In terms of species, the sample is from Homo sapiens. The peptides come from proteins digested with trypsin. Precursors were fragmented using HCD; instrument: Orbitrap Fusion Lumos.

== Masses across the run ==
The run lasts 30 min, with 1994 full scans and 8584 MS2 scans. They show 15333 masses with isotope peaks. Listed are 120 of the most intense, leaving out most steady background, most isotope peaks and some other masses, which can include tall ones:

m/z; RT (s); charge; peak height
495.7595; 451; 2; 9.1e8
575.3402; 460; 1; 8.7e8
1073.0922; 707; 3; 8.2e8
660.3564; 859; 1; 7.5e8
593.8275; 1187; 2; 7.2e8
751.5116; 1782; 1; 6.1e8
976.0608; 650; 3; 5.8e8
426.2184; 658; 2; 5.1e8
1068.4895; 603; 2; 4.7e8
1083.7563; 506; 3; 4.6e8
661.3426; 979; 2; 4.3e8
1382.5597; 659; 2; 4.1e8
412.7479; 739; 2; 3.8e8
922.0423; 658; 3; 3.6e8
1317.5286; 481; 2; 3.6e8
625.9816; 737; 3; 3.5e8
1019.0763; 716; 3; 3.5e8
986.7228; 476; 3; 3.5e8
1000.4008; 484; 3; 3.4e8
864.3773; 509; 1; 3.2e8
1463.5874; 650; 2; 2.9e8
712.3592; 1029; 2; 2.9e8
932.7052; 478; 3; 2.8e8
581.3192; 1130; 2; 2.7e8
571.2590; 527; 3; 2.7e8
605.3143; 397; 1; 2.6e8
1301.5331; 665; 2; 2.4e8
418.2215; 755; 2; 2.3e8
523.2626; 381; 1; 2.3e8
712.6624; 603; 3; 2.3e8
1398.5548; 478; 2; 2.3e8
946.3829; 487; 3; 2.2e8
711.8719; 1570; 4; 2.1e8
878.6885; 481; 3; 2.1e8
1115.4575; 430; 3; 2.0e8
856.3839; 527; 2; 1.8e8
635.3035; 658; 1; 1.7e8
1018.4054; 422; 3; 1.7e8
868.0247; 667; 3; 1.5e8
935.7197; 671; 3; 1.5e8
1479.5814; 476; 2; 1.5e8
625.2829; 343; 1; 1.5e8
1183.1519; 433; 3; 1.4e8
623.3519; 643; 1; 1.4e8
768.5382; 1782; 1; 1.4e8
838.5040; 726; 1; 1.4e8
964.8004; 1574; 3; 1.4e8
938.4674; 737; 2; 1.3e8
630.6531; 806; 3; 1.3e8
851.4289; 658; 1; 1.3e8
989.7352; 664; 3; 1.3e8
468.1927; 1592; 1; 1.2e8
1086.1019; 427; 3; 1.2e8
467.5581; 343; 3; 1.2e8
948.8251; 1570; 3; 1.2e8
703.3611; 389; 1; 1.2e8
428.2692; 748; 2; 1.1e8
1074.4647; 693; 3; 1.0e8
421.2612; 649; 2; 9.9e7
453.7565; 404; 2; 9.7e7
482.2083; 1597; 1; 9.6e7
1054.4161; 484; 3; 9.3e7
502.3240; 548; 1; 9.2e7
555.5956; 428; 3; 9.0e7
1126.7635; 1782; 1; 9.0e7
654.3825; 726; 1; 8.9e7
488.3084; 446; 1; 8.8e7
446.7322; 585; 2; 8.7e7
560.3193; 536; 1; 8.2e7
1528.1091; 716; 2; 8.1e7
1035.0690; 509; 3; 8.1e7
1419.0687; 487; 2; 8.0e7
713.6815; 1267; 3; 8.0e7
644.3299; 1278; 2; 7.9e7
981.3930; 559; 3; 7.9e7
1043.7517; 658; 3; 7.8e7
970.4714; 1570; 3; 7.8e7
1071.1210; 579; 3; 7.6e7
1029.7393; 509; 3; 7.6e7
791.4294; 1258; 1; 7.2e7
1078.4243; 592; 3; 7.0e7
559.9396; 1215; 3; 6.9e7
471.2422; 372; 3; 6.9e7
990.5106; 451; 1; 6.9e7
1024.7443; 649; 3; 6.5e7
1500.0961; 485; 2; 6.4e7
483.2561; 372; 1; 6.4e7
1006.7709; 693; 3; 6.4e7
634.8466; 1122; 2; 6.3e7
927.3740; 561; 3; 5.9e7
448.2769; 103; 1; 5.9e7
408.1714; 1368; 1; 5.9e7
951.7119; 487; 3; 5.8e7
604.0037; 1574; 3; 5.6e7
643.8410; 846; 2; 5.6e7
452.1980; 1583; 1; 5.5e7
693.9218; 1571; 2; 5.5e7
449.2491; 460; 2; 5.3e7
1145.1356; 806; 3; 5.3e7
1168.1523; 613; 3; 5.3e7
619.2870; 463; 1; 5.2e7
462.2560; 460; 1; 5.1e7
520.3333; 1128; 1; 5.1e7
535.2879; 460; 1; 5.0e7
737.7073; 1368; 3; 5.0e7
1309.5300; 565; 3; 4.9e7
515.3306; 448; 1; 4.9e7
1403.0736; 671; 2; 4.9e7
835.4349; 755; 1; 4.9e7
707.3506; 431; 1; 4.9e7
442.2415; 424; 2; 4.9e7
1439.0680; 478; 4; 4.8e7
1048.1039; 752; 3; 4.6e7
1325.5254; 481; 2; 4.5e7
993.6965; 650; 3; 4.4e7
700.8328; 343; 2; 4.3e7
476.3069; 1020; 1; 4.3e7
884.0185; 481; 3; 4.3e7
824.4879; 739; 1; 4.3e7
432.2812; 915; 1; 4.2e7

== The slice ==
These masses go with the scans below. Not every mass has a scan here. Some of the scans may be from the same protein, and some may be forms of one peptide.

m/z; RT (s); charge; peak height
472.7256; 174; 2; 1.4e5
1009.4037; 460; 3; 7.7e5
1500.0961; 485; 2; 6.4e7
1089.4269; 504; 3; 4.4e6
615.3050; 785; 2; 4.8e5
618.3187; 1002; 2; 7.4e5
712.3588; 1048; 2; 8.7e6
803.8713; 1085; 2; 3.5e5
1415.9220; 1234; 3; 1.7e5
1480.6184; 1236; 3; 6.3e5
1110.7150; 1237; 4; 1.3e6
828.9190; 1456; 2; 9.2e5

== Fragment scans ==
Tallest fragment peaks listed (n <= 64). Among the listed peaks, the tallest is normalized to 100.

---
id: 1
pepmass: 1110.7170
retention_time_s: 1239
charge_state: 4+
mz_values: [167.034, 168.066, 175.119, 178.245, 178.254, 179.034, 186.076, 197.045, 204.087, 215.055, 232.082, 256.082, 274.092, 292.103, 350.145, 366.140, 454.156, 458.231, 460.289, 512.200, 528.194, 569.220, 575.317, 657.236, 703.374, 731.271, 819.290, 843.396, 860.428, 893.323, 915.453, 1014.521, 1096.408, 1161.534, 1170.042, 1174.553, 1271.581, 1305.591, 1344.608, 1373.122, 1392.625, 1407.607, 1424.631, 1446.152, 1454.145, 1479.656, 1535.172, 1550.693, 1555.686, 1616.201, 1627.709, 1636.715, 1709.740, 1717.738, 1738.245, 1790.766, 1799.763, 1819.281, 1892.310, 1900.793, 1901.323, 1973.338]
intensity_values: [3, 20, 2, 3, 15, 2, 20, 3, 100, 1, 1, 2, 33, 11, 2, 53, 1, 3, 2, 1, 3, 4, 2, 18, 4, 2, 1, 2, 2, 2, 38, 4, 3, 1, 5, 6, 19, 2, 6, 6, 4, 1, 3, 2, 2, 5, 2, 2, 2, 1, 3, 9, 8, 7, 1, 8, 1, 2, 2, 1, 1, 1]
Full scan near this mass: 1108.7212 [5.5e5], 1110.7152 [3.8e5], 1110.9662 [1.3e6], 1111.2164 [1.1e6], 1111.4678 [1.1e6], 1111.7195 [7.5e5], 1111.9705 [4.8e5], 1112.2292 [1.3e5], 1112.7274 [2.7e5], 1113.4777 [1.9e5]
Annotation: 168.066 (HexNAc-2H2O), 175.119 (y_1), 186.076 (HexNAc-H2O), 204.087 (HexNAc), 274.092 (NeuAc-H2O), 292.103 (NeuAc), 366.140 (HexHexNAc), 458.231 (y_8 2+), 460.289 (y_4), 512.200 (HexHexNAcFuc), 528.194 (Hex2HexNAc), 575.317 (y_5), 657.236 (HexHexNAcNeuAc), 703.374 (y_6), 843.396 (b_8-NH3), 860.428 (b_8), 915.453 (y_8), 1014.521 (y_9), 1170.042 (Y0 2+), 1174.553 (y_10), 1271.581 (Y1 2+), 1305.591 (y_11), 1344.608 (Y1+Fuc 2+), 1373.122 (Y2 2+), 1392.625 (y_12), 1407.607 (b_13-NH3), 1424.631 (b_13), 1446.152 (Y2+Fuc 2+), 1454.145 (Y3 2+), 1479.656 (y_13), 1535.172 (Y4 2+), 1550.693 (y_14), 1616.201 (Y5 2+), 1636.715 (b_15)
Candidate: GLTFQQN(HexNAc5Hex4Fuc1NeuAc1)ASSMC(cam)VPDQDTAIR
Est. probability: 90%

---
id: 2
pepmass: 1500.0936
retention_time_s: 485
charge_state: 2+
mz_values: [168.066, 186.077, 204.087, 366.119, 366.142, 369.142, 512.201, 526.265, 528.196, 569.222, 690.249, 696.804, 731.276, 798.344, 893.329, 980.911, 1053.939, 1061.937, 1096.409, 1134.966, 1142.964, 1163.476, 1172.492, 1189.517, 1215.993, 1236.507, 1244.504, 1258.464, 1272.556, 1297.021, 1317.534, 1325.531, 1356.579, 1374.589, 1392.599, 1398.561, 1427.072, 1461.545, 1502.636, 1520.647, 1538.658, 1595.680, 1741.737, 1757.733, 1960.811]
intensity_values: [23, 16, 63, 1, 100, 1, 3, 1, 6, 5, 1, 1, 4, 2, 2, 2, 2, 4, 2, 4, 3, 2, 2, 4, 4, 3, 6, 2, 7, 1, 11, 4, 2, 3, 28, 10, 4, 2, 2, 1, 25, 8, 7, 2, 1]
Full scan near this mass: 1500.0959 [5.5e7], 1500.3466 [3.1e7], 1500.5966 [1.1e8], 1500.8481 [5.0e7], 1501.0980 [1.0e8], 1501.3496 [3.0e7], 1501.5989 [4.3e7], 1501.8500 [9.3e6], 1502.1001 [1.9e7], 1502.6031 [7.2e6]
Annotation: -
Candidate: not identified

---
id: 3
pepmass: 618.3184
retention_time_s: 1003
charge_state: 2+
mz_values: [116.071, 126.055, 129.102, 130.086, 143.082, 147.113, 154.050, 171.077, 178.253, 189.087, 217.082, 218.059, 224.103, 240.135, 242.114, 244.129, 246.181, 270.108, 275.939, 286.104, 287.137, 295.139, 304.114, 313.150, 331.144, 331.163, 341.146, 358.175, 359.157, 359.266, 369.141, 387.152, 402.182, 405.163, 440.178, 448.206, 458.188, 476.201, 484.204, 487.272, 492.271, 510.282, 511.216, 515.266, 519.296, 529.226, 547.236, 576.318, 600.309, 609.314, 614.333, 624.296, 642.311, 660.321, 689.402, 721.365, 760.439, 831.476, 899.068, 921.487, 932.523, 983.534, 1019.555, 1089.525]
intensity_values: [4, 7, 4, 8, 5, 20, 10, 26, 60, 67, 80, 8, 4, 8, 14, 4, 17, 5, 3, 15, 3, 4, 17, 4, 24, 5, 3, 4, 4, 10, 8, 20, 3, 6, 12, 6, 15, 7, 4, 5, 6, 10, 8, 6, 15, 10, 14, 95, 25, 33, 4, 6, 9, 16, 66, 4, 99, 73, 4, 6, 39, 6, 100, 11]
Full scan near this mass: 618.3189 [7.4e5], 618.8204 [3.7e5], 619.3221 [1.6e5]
Annotation: 129.102 (y_1-H2O), 130.086 (y_1-NH3), 143.082 (int AA), 147.113 (y_1), 189.087 (a_2), 217.082 (b_2), 218.059 (int GC(cam)), 244.129 (int TAA), 246.181 (y_2), 286.104 (b_3-H2O), 304.114 (b_3), 331.144 (int LGC(cam)), 331.163 (int STAA), 359.266 (y_3), 387.152 (b_4-H2O), 402.182 (int ALGC(cam)), 405.163 (b_4), 448.206 (a_5), 458.188 (b_5-H2O), 476.201 (b_5), 510.282 (y_10 2+), 519.296 (y_4), 529.226 (b_6-H2O), 547.236 (b_6), 576.318 (y_5), 609.314 (p-H2O 2+), 642.311 (b_7-H2O), 660.321 (b_7), 689.402 (y_6), 760.439 (y_7), 831.476 (y_8), 932.523 (y_9), 1019.555 (y_10), 1089.525 (b_11)
Candidate: SESTAALGC(cam)LVK
Est. probability: 99%

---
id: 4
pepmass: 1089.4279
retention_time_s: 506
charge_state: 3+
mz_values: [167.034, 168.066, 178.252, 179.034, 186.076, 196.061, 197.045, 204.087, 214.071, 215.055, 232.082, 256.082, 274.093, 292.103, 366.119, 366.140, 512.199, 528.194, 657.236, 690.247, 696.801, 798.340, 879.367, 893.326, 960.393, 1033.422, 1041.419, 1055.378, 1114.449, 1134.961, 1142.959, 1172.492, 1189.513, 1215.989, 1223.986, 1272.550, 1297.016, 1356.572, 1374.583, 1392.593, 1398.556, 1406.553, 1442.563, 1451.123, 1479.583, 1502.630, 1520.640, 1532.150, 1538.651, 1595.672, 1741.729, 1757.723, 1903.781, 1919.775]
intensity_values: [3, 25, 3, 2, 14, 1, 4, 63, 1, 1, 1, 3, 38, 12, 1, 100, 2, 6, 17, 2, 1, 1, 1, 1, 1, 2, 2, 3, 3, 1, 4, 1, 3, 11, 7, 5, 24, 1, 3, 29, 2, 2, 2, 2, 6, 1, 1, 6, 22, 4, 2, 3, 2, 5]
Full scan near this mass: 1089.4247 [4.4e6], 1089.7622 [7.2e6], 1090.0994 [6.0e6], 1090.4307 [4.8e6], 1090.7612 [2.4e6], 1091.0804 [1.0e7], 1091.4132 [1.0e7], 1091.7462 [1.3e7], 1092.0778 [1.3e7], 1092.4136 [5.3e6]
Annotation: -
Candidate: not identified

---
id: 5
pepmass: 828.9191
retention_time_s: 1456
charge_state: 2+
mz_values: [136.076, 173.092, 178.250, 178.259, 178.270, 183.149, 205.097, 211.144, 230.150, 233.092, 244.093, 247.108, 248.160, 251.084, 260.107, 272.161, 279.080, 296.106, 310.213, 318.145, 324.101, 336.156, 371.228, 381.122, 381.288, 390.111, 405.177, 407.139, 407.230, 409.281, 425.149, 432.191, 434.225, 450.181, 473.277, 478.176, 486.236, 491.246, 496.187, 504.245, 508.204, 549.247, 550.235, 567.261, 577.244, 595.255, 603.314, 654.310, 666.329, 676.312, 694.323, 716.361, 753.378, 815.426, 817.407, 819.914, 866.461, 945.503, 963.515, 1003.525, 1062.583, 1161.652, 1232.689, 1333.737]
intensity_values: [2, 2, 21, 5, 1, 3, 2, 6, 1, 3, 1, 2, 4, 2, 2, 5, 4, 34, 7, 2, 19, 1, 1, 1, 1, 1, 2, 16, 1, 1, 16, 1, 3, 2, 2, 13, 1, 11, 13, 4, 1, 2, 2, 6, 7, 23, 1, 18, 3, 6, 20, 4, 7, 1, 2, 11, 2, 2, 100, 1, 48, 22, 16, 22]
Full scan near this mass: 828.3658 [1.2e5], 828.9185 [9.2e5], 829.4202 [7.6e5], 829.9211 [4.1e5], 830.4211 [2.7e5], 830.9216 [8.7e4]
Annotation: 136.076 (imm. Y), 173.092 (int TA), 183.149 (int PL-CO), 211.144 (int PL), 230.150 (y_2-H2O), 244.093 (int GGE), 248.160 (y_2), 272.161 (int TAV), 296.106 (a_2), 310.213 (int VPL), 318.145 (int YTA-H2O), 324.101 (b_2), 336.156 (int YTA), 371.228 (int TAVV), 407.139 (b_3-H2O), 409.281 (int VVPL), 425.149 (b_3), 434.225 (y_4), 473.277 (int PLVY), 478.176 (b_4-H2O), 491.246 (y_5), 496.187 (b_4), 567.261 (a_5), 577.244 (b_5-H2O), 595.255 (b_5), 654.310 (y_6), 666.329 (a_6), 676.312 (b_6-H2O), 694.323 (b_6), 753.378 (y_7), 819.914 (p-H2O 2+), 866.461 (y_8), 945.503 (y_9-H2O), 963.515 (y_9), 1003.525 (b_9), 1062.583 (y_10), 1161.652 (y_11), 1232.689 (y_12), 1333.737 (y_13)
Candidate: C(cam)YTAVVPLVYGGETK
Est. probability: 99%

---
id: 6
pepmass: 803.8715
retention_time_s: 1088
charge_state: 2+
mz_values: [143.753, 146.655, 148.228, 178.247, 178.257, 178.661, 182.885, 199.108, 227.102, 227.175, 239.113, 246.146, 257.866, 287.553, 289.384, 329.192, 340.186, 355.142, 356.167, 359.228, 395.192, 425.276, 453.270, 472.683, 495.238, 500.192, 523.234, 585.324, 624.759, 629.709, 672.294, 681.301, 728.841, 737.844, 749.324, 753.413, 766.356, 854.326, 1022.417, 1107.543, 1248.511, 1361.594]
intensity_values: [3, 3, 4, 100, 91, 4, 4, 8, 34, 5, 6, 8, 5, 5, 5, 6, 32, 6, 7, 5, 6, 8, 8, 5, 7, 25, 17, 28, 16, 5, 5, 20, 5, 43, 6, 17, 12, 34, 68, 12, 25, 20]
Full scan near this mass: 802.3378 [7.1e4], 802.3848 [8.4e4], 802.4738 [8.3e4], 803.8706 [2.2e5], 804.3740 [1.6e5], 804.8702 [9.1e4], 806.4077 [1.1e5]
Annotation: 199.108 (int PE-CO), 227.102 (int PE), 227.175 (int LL), 239.113 (b_2), 246.146 (y_3), 340.186 (int PEL), 355.142 (int C(cam)PP), 359.228 (y_4), 395.192 (int PAPE), 453.270 (int PELL), 500.192 (b_4), 523.234 (int PPC(cam)PA), 585.324 (y_6), 624.759 (b_11 2+), 672.294 (b_12-H2O 2+), 681.301 (b_12 2+), 728.841 (b_13-H2O 2+), 737.844 (b_13 2+), 753.413 (y_8), 766.356 (b_14 2+), 854.326 (b_7), 1022.417 (b_9), 1107.543 (y_11), 1248.511 (b_11), 1361.594 (b_12)
Candidate: THTC(cam)PPC(cam)PAPELLGG
Est. probability: 99%

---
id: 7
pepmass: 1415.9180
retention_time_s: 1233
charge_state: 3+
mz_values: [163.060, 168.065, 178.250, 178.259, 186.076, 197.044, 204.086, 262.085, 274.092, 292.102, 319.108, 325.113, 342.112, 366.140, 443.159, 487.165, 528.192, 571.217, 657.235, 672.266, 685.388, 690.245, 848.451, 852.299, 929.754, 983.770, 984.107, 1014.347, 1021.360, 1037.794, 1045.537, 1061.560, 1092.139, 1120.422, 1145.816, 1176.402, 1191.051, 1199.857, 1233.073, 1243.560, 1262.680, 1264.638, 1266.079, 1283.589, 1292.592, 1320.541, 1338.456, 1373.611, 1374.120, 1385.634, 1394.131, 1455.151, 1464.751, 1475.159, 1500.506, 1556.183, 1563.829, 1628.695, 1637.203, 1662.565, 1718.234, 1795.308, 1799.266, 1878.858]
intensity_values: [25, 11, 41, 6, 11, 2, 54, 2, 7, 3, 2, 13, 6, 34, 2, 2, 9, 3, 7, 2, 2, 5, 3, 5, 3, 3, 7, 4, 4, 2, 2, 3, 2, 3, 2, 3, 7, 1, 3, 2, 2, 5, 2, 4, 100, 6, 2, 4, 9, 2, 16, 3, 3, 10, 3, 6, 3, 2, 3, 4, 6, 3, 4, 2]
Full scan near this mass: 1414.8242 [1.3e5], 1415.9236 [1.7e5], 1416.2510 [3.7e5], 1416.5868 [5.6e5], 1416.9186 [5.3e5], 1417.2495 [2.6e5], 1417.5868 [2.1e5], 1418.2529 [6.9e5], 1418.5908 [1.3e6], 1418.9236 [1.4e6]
Annotation: 168.065 (HexNAc-2H2O), 186.076 (HexNAc-H2O), 204.086 (HexNAc), 262.085 (int TC(cam)), 319.108 (int GTC(cam)), 342.112 (y_2), 366.140 (HexHexNAc), 443.159 (y_3), 528.192 (Hex2HexNAc), 571.217 (y_5), 672.266 (y_6), 685.388 (b_7), 848.451 (b_8), 929.754 (Y2 3+), 983.770 (Y3 3+), 984.107 (Y3 3+ 13C), 1021.360 (y_9), 1037.794 (Y4 3+), 1061.560 (b_10), 1120.422 (y_10), 1191.051 (Y0 2+), 1292.592 (Y1 2+), 1320.541 (y_12), 1394.131 (Y2 2+), 1475.159 (Y3 2+), 1556.183 (Y4 2+), 1637.203 (Y5 2+)
Candidate: STGKPTLYNVSLVM(ox)SDTAGTC(cam)Y plus an N-glycan near 1865 Da; its composition is open
Est. probability: 90%

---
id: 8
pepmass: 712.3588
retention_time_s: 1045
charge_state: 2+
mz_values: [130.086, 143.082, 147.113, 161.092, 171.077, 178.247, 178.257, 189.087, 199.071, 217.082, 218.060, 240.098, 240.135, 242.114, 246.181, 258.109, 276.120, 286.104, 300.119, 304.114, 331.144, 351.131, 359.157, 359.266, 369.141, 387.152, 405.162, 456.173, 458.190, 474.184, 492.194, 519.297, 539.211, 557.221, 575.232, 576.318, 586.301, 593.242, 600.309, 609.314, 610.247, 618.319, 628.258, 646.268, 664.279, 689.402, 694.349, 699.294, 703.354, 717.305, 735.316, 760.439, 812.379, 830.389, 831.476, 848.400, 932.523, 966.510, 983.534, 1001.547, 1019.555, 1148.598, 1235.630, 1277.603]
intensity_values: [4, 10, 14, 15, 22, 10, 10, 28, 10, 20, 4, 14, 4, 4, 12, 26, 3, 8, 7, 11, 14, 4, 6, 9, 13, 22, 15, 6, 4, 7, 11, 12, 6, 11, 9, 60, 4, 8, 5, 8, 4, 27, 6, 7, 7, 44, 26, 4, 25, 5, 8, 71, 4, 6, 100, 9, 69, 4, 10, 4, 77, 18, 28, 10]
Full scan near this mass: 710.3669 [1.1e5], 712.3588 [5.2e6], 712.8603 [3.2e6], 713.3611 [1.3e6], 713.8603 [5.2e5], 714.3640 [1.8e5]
Relative to scan 3, the neutral mass is about 188.08 Da heavier. Recurring here: that scan's y_3, y_4, y_5, y_6, y_7, y_8, y_9 and y_10. Shifted by that mass: that scan's b_2 to 405.162 (b_4 here), b_3 to 492.194 (b_5 here), b_4 to 593.242 (b_6 here), b_5 to 664.279 (b_7 here), b_6 to 735.316 (b_8 here).
Annotation: 130.086 (y_1-NH3), 143.082 (int AA), 147.113 (y_1), 161.092 (a_2), 171.077 (b_2-H2O), 189.087 (b_2), 199.071 (int SE-H2O), 217.082 (int SE), 218.060 (int GC(cam)), 246.181 (y_2), 258.109 (b_3-H2O), 276.120 (b_3), 286.104 (int SES-H2O), 304.114 (int SES), 331.144 (int LGC(cam)), 359.266 (y_3), 387.152 (b_4-H2O), 405.162 (b_4), 474.184 (b_5-H2O), 492.194 (b_5), 519.297 (y_4), 575.232 (b_6-H2O), 576.318 (y_5), 593.242 (b_6), 609.314 (y_12-H2O 2+), 618.319 (y_12 2+), 646.268 (b_7-H2O), 664.279 (b_7), 689.402 (y_6), 703.354 (p-H2O 2+), 717.305 (b_8-H2O), 735.316 (b_8), 760.439 (y_7), 830.389 (b_9-H2O), 831.476 (y_8), 848.400 (b_9), 932.523 (y_9), 1001.547 (y_10-H2O), 1019.555 (y_10), 1148.598 (y_11), 1235.630 (y_12), 1277.603 (b_13)
Candidate: STSESTAALGC(cam)LVK
Est. probability: 99%

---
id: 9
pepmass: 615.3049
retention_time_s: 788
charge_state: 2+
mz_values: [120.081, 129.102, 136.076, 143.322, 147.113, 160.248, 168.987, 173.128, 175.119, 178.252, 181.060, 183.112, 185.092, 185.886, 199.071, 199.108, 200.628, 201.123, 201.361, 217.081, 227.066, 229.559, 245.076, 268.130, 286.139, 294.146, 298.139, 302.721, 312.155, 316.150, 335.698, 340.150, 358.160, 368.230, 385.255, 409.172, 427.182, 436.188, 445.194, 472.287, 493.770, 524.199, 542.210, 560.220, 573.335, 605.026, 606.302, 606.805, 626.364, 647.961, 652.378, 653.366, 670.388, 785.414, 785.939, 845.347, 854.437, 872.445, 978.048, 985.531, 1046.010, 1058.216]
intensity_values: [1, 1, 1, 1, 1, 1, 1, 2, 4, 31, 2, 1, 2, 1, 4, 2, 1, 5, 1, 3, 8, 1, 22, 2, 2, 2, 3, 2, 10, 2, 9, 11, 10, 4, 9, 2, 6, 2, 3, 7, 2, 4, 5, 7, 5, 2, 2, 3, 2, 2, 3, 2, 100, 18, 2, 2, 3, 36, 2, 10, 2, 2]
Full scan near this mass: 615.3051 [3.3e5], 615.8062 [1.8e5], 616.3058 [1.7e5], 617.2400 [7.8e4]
Annotation: 173.128 (int IS-CO), 175.119 (y_1), 183.112 (int IS-H2O), 185.092 (int SP), 199.108 (int PT), 201.123 (int IS), 217.081 (a_2), 227.066 (b_2-H2O), 245.076 (b_2), 268.130 (int PTS-H2O), 286.139 (int PTS), 298.139 (int N(deam)IS-H2O), 316.150 (int N(deam)IS), 335.698 (y_6 2+), 340.150 (b_3-H2O), 358.160 (b_3), 368.230 (y_3-NH3), 385.255 (y_3), 427.182 (b_4-H2O), 445.194 (b_4), 472.287 (y_4), 542.210 (b_5-H2O), 560.220 (b_5), 573.335 (y_5), 606.302 (p-H2O 2+), 606.805 (p-H2O 2+ 13C), 652.378 (y_6-H2O), 653.366 (y_6-NH3), 670.388 (y_6), 785.414 (y_7), 845.347 (b_8), 854.437 (y_8-H2O), 872.445 (y_8), 985.531 (y_9)
Candidate: EN(deam)ISDPTSPLR
Est. probability: 98%

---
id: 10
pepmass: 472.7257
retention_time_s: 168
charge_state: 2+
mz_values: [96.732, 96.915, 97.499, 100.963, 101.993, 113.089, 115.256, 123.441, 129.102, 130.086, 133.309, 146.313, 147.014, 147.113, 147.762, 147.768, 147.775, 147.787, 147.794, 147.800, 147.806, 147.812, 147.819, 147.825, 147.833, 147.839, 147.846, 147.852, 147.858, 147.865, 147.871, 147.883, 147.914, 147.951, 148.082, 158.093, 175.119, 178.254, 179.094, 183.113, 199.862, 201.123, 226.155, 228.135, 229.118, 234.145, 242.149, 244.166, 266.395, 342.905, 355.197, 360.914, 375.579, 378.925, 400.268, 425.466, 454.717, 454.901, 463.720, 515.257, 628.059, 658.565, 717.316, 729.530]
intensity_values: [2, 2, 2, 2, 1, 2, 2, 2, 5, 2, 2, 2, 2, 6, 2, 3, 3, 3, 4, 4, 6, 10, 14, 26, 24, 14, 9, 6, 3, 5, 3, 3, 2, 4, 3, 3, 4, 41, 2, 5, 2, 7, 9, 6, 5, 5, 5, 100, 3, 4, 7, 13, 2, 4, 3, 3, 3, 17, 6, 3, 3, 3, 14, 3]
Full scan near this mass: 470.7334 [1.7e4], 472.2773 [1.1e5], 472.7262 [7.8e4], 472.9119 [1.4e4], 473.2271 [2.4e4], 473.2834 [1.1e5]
Annotation: 129.102 (y_1-H2O), 130.086 (y_1-NH3), 147.113 (y_1), 228.135 (b_2), 234.145 (y_2), 463.720 (p-H2O 2+), 515.257 (y_5), 717.316 (y_7)
Candidate: LNSDGSHSK
Est. probability: 55%
Alternative assignments: none of these (45%)

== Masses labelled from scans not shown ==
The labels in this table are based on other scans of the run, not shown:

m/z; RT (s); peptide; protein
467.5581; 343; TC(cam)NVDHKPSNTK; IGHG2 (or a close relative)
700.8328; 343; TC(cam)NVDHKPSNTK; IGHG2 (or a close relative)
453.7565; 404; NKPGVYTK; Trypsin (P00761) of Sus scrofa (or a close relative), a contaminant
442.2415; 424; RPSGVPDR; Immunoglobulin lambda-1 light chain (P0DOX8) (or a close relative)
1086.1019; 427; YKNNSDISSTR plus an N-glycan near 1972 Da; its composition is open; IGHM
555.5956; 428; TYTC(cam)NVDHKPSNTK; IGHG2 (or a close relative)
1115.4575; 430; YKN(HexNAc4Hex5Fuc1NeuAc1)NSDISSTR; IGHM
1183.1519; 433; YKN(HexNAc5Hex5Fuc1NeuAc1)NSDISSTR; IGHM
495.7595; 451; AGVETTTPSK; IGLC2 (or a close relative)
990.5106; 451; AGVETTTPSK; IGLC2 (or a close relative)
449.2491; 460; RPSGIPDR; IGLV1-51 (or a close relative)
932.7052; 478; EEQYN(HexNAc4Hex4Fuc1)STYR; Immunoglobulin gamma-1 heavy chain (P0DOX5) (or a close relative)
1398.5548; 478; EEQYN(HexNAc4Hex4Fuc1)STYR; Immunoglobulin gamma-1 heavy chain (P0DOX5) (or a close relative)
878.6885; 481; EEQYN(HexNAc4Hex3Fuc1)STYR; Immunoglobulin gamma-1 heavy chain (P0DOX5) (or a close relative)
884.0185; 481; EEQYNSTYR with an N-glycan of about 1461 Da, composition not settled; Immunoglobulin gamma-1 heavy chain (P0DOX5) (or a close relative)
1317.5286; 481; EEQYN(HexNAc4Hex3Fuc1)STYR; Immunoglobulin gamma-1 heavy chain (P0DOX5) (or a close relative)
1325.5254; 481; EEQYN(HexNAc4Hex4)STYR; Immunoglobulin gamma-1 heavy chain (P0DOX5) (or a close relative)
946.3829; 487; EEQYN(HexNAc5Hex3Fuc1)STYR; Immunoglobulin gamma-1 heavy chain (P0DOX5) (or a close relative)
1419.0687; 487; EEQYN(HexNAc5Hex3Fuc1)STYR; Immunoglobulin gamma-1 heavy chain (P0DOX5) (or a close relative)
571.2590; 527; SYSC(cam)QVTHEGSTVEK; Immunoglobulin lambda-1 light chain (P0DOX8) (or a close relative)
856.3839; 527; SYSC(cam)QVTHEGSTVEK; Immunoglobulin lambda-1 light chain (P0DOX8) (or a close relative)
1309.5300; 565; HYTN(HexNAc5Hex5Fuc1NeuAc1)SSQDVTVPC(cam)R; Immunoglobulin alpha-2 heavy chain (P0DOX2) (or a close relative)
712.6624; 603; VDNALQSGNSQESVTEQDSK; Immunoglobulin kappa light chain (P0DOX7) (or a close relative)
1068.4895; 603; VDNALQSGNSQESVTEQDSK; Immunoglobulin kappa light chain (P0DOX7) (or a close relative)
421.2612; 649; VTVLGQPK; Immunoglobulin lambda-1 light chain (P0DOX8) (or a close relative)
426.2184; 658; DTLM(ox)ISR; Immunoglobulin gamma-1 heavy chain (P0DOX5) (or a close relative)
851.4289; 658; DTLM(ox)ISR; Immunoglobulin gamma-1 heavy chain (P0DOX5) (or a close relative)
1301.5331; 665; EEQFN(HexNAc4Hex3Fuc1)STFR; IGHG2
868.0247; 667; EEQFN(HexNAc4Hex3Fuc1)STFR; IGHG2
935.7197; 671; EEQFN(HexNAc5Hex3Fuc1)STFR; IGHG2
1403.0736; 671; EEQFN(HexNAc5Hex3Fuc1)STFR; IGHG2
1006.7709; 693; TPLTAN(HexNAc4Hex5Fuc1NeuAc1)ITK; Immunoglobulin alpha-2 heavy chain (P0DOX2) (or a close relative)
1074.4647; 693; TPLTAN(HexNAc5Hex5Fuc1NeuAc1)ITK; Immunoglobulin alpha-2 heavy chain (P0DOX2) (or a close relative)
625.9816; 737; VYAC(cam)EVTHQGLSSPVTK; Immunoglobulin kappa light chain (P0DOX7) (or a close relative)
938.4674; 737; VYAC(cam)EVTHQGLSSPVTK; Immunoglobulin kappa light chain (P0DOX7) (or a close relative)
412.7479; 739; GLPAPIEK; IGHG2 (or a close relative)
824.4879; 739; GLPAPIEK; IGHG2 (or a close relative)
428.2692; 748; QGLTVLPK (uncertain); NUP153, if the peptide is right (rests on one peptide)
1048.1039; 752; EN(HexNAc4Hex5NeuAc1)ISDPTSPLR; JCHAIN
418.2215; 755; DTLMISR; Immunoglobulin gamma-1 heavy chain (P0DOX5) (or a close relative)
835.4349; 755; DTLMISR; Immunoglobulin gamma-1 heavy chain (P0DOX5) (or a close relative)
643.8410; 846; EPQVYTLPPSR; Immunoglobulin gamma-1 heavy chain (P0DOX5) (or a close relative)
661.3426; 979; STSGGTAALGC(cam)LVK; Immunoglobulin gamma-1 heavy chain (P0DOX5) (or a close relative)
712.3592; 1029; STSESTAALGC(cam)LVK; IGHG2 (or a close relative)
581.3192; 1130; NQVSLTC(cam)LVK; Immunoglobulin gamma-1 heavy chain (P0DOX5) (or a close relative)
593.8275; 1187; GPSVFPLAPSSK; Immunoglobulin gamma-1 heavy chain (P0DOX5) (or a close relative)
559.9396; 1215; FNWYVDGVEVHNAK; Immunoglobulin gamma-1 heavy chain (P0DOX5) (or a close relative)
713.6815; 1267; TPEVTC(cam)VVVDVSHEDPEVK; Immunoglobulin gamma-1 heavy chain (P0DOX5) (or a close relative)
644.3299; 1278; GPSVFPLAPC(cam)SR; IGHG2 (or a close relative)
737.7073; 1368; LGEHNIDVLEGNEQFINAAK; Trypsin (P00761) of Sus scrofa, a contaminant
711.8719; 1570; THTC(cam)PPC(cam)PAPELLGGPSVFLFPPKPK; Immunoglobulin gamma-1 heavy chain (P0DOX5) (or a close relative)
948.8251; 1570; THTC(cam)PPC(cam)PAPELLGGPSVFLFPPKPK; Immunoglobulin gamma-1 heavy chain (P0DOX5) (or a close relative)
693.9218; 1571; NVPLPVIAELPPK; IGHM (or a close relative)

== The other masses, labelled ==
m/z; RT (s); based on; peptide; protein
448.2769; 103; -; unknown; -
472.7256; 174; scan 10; LNSDGSHSK (uncertain); IGLV4-69, if the peptide is right
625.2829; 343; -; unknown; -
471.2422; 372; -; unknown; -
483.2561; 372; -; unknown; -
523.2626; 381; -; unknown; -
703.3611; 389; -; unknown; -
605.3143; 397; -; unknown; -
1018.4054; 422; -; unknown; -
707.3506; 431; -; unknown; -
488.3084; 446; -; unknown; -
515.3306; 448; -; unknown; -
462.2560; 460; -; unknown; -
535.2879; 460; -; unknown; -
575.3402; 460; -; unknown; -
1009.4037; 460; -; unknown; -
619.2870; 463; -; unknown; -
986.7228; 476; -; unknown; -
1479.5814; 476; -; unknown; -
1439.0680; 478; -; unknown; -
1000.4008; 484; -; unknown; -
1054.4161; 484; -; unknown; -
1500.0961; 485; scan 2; unknown; -
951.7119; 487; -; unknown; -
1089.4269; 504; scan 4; unknown; -
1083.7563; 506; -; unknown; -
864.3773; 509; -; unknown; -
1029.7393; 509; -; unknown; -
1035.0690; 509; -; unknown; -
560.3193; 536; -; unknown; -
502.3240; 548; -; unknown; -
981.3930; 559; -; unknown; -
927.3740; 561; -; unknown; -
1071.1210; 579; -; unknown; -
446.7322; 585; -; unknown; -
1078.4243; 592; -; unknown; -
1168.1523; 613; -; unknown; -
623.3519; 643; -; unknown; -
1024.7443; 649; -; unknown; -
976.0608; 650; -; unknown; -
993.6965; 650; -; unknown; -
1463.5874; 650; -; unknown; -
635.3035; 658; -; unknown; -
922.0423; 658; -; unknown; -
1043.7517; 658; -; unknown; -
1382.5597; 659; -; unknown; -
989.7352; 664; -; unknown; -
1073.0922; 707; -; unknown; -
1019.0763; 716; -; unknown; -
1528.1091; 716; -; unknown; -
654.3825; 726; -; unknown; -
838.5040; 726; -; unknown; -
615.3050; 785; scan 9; EN(deam)ISDPTSPLR; JCHAIN
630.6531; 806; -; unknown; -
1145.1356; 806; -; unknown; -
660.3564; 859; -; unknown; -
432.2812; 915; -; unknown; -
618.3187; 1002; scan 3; SESTAALGC(cam)LVK; IGHG2 (or a close relative)
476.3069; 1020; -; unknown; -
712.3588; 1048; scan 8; STSESTAALGC(cam)LVK; IGHG2 (or a close relative)
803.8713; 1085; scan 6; THTC(cam)PPC(cam)PAPELLGG; Immunoglobulin gamma-1 heavy chain (P0DOX5) (or a close relative)
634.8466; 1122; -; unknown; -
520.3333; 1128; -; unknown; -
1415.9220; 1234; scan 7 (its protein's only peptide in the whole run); STGKPTLYNVSLVM(ox)SDTAGTC(cam)Y with an N-glycan of about 1865 Da, composition not settled; Immunoglobulin mu heavy chain (P0DOX6) (rests on one peptide)
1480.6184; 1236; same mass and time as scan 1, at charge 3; GLTFQQN(HexNAc5Hex4Fuc1NeuAc1)ASSMC(cam)VPDQDTAIR; IGHM (or a close relative)
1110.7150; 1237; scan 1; GLTFQQN(HexNAc5Hex4Fuc1NeuAc1)ASSMC(cam)VPDQDTAIR; IGHM (or a close relative)
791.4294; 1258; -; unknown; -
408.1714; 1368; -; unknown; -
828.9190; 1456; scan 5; C(cam)YTAVVPLVYGGETK; JCHAIN
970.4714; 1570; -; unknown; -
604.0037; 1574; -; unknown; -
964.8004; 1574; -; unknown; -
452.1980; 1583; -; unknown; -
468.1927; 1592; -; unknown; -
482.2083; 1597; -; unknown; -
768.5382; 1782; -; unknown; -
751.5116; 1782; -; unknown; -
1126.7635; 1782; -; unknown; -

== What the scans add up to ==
- Scans 3 and 8: 2 peptides of Immunoglobulin heavy constant gamma 2 (IGHG2, P01859). These scans cover residues 17-30 of its 395 residues. Each could also come from a close relative.
- Scans 5 and 9: 2 peptides of Immunoglobulin J chain (JCHAIN, P01591). These scans cover residues 70-80 and 131-145 of its 159 residues.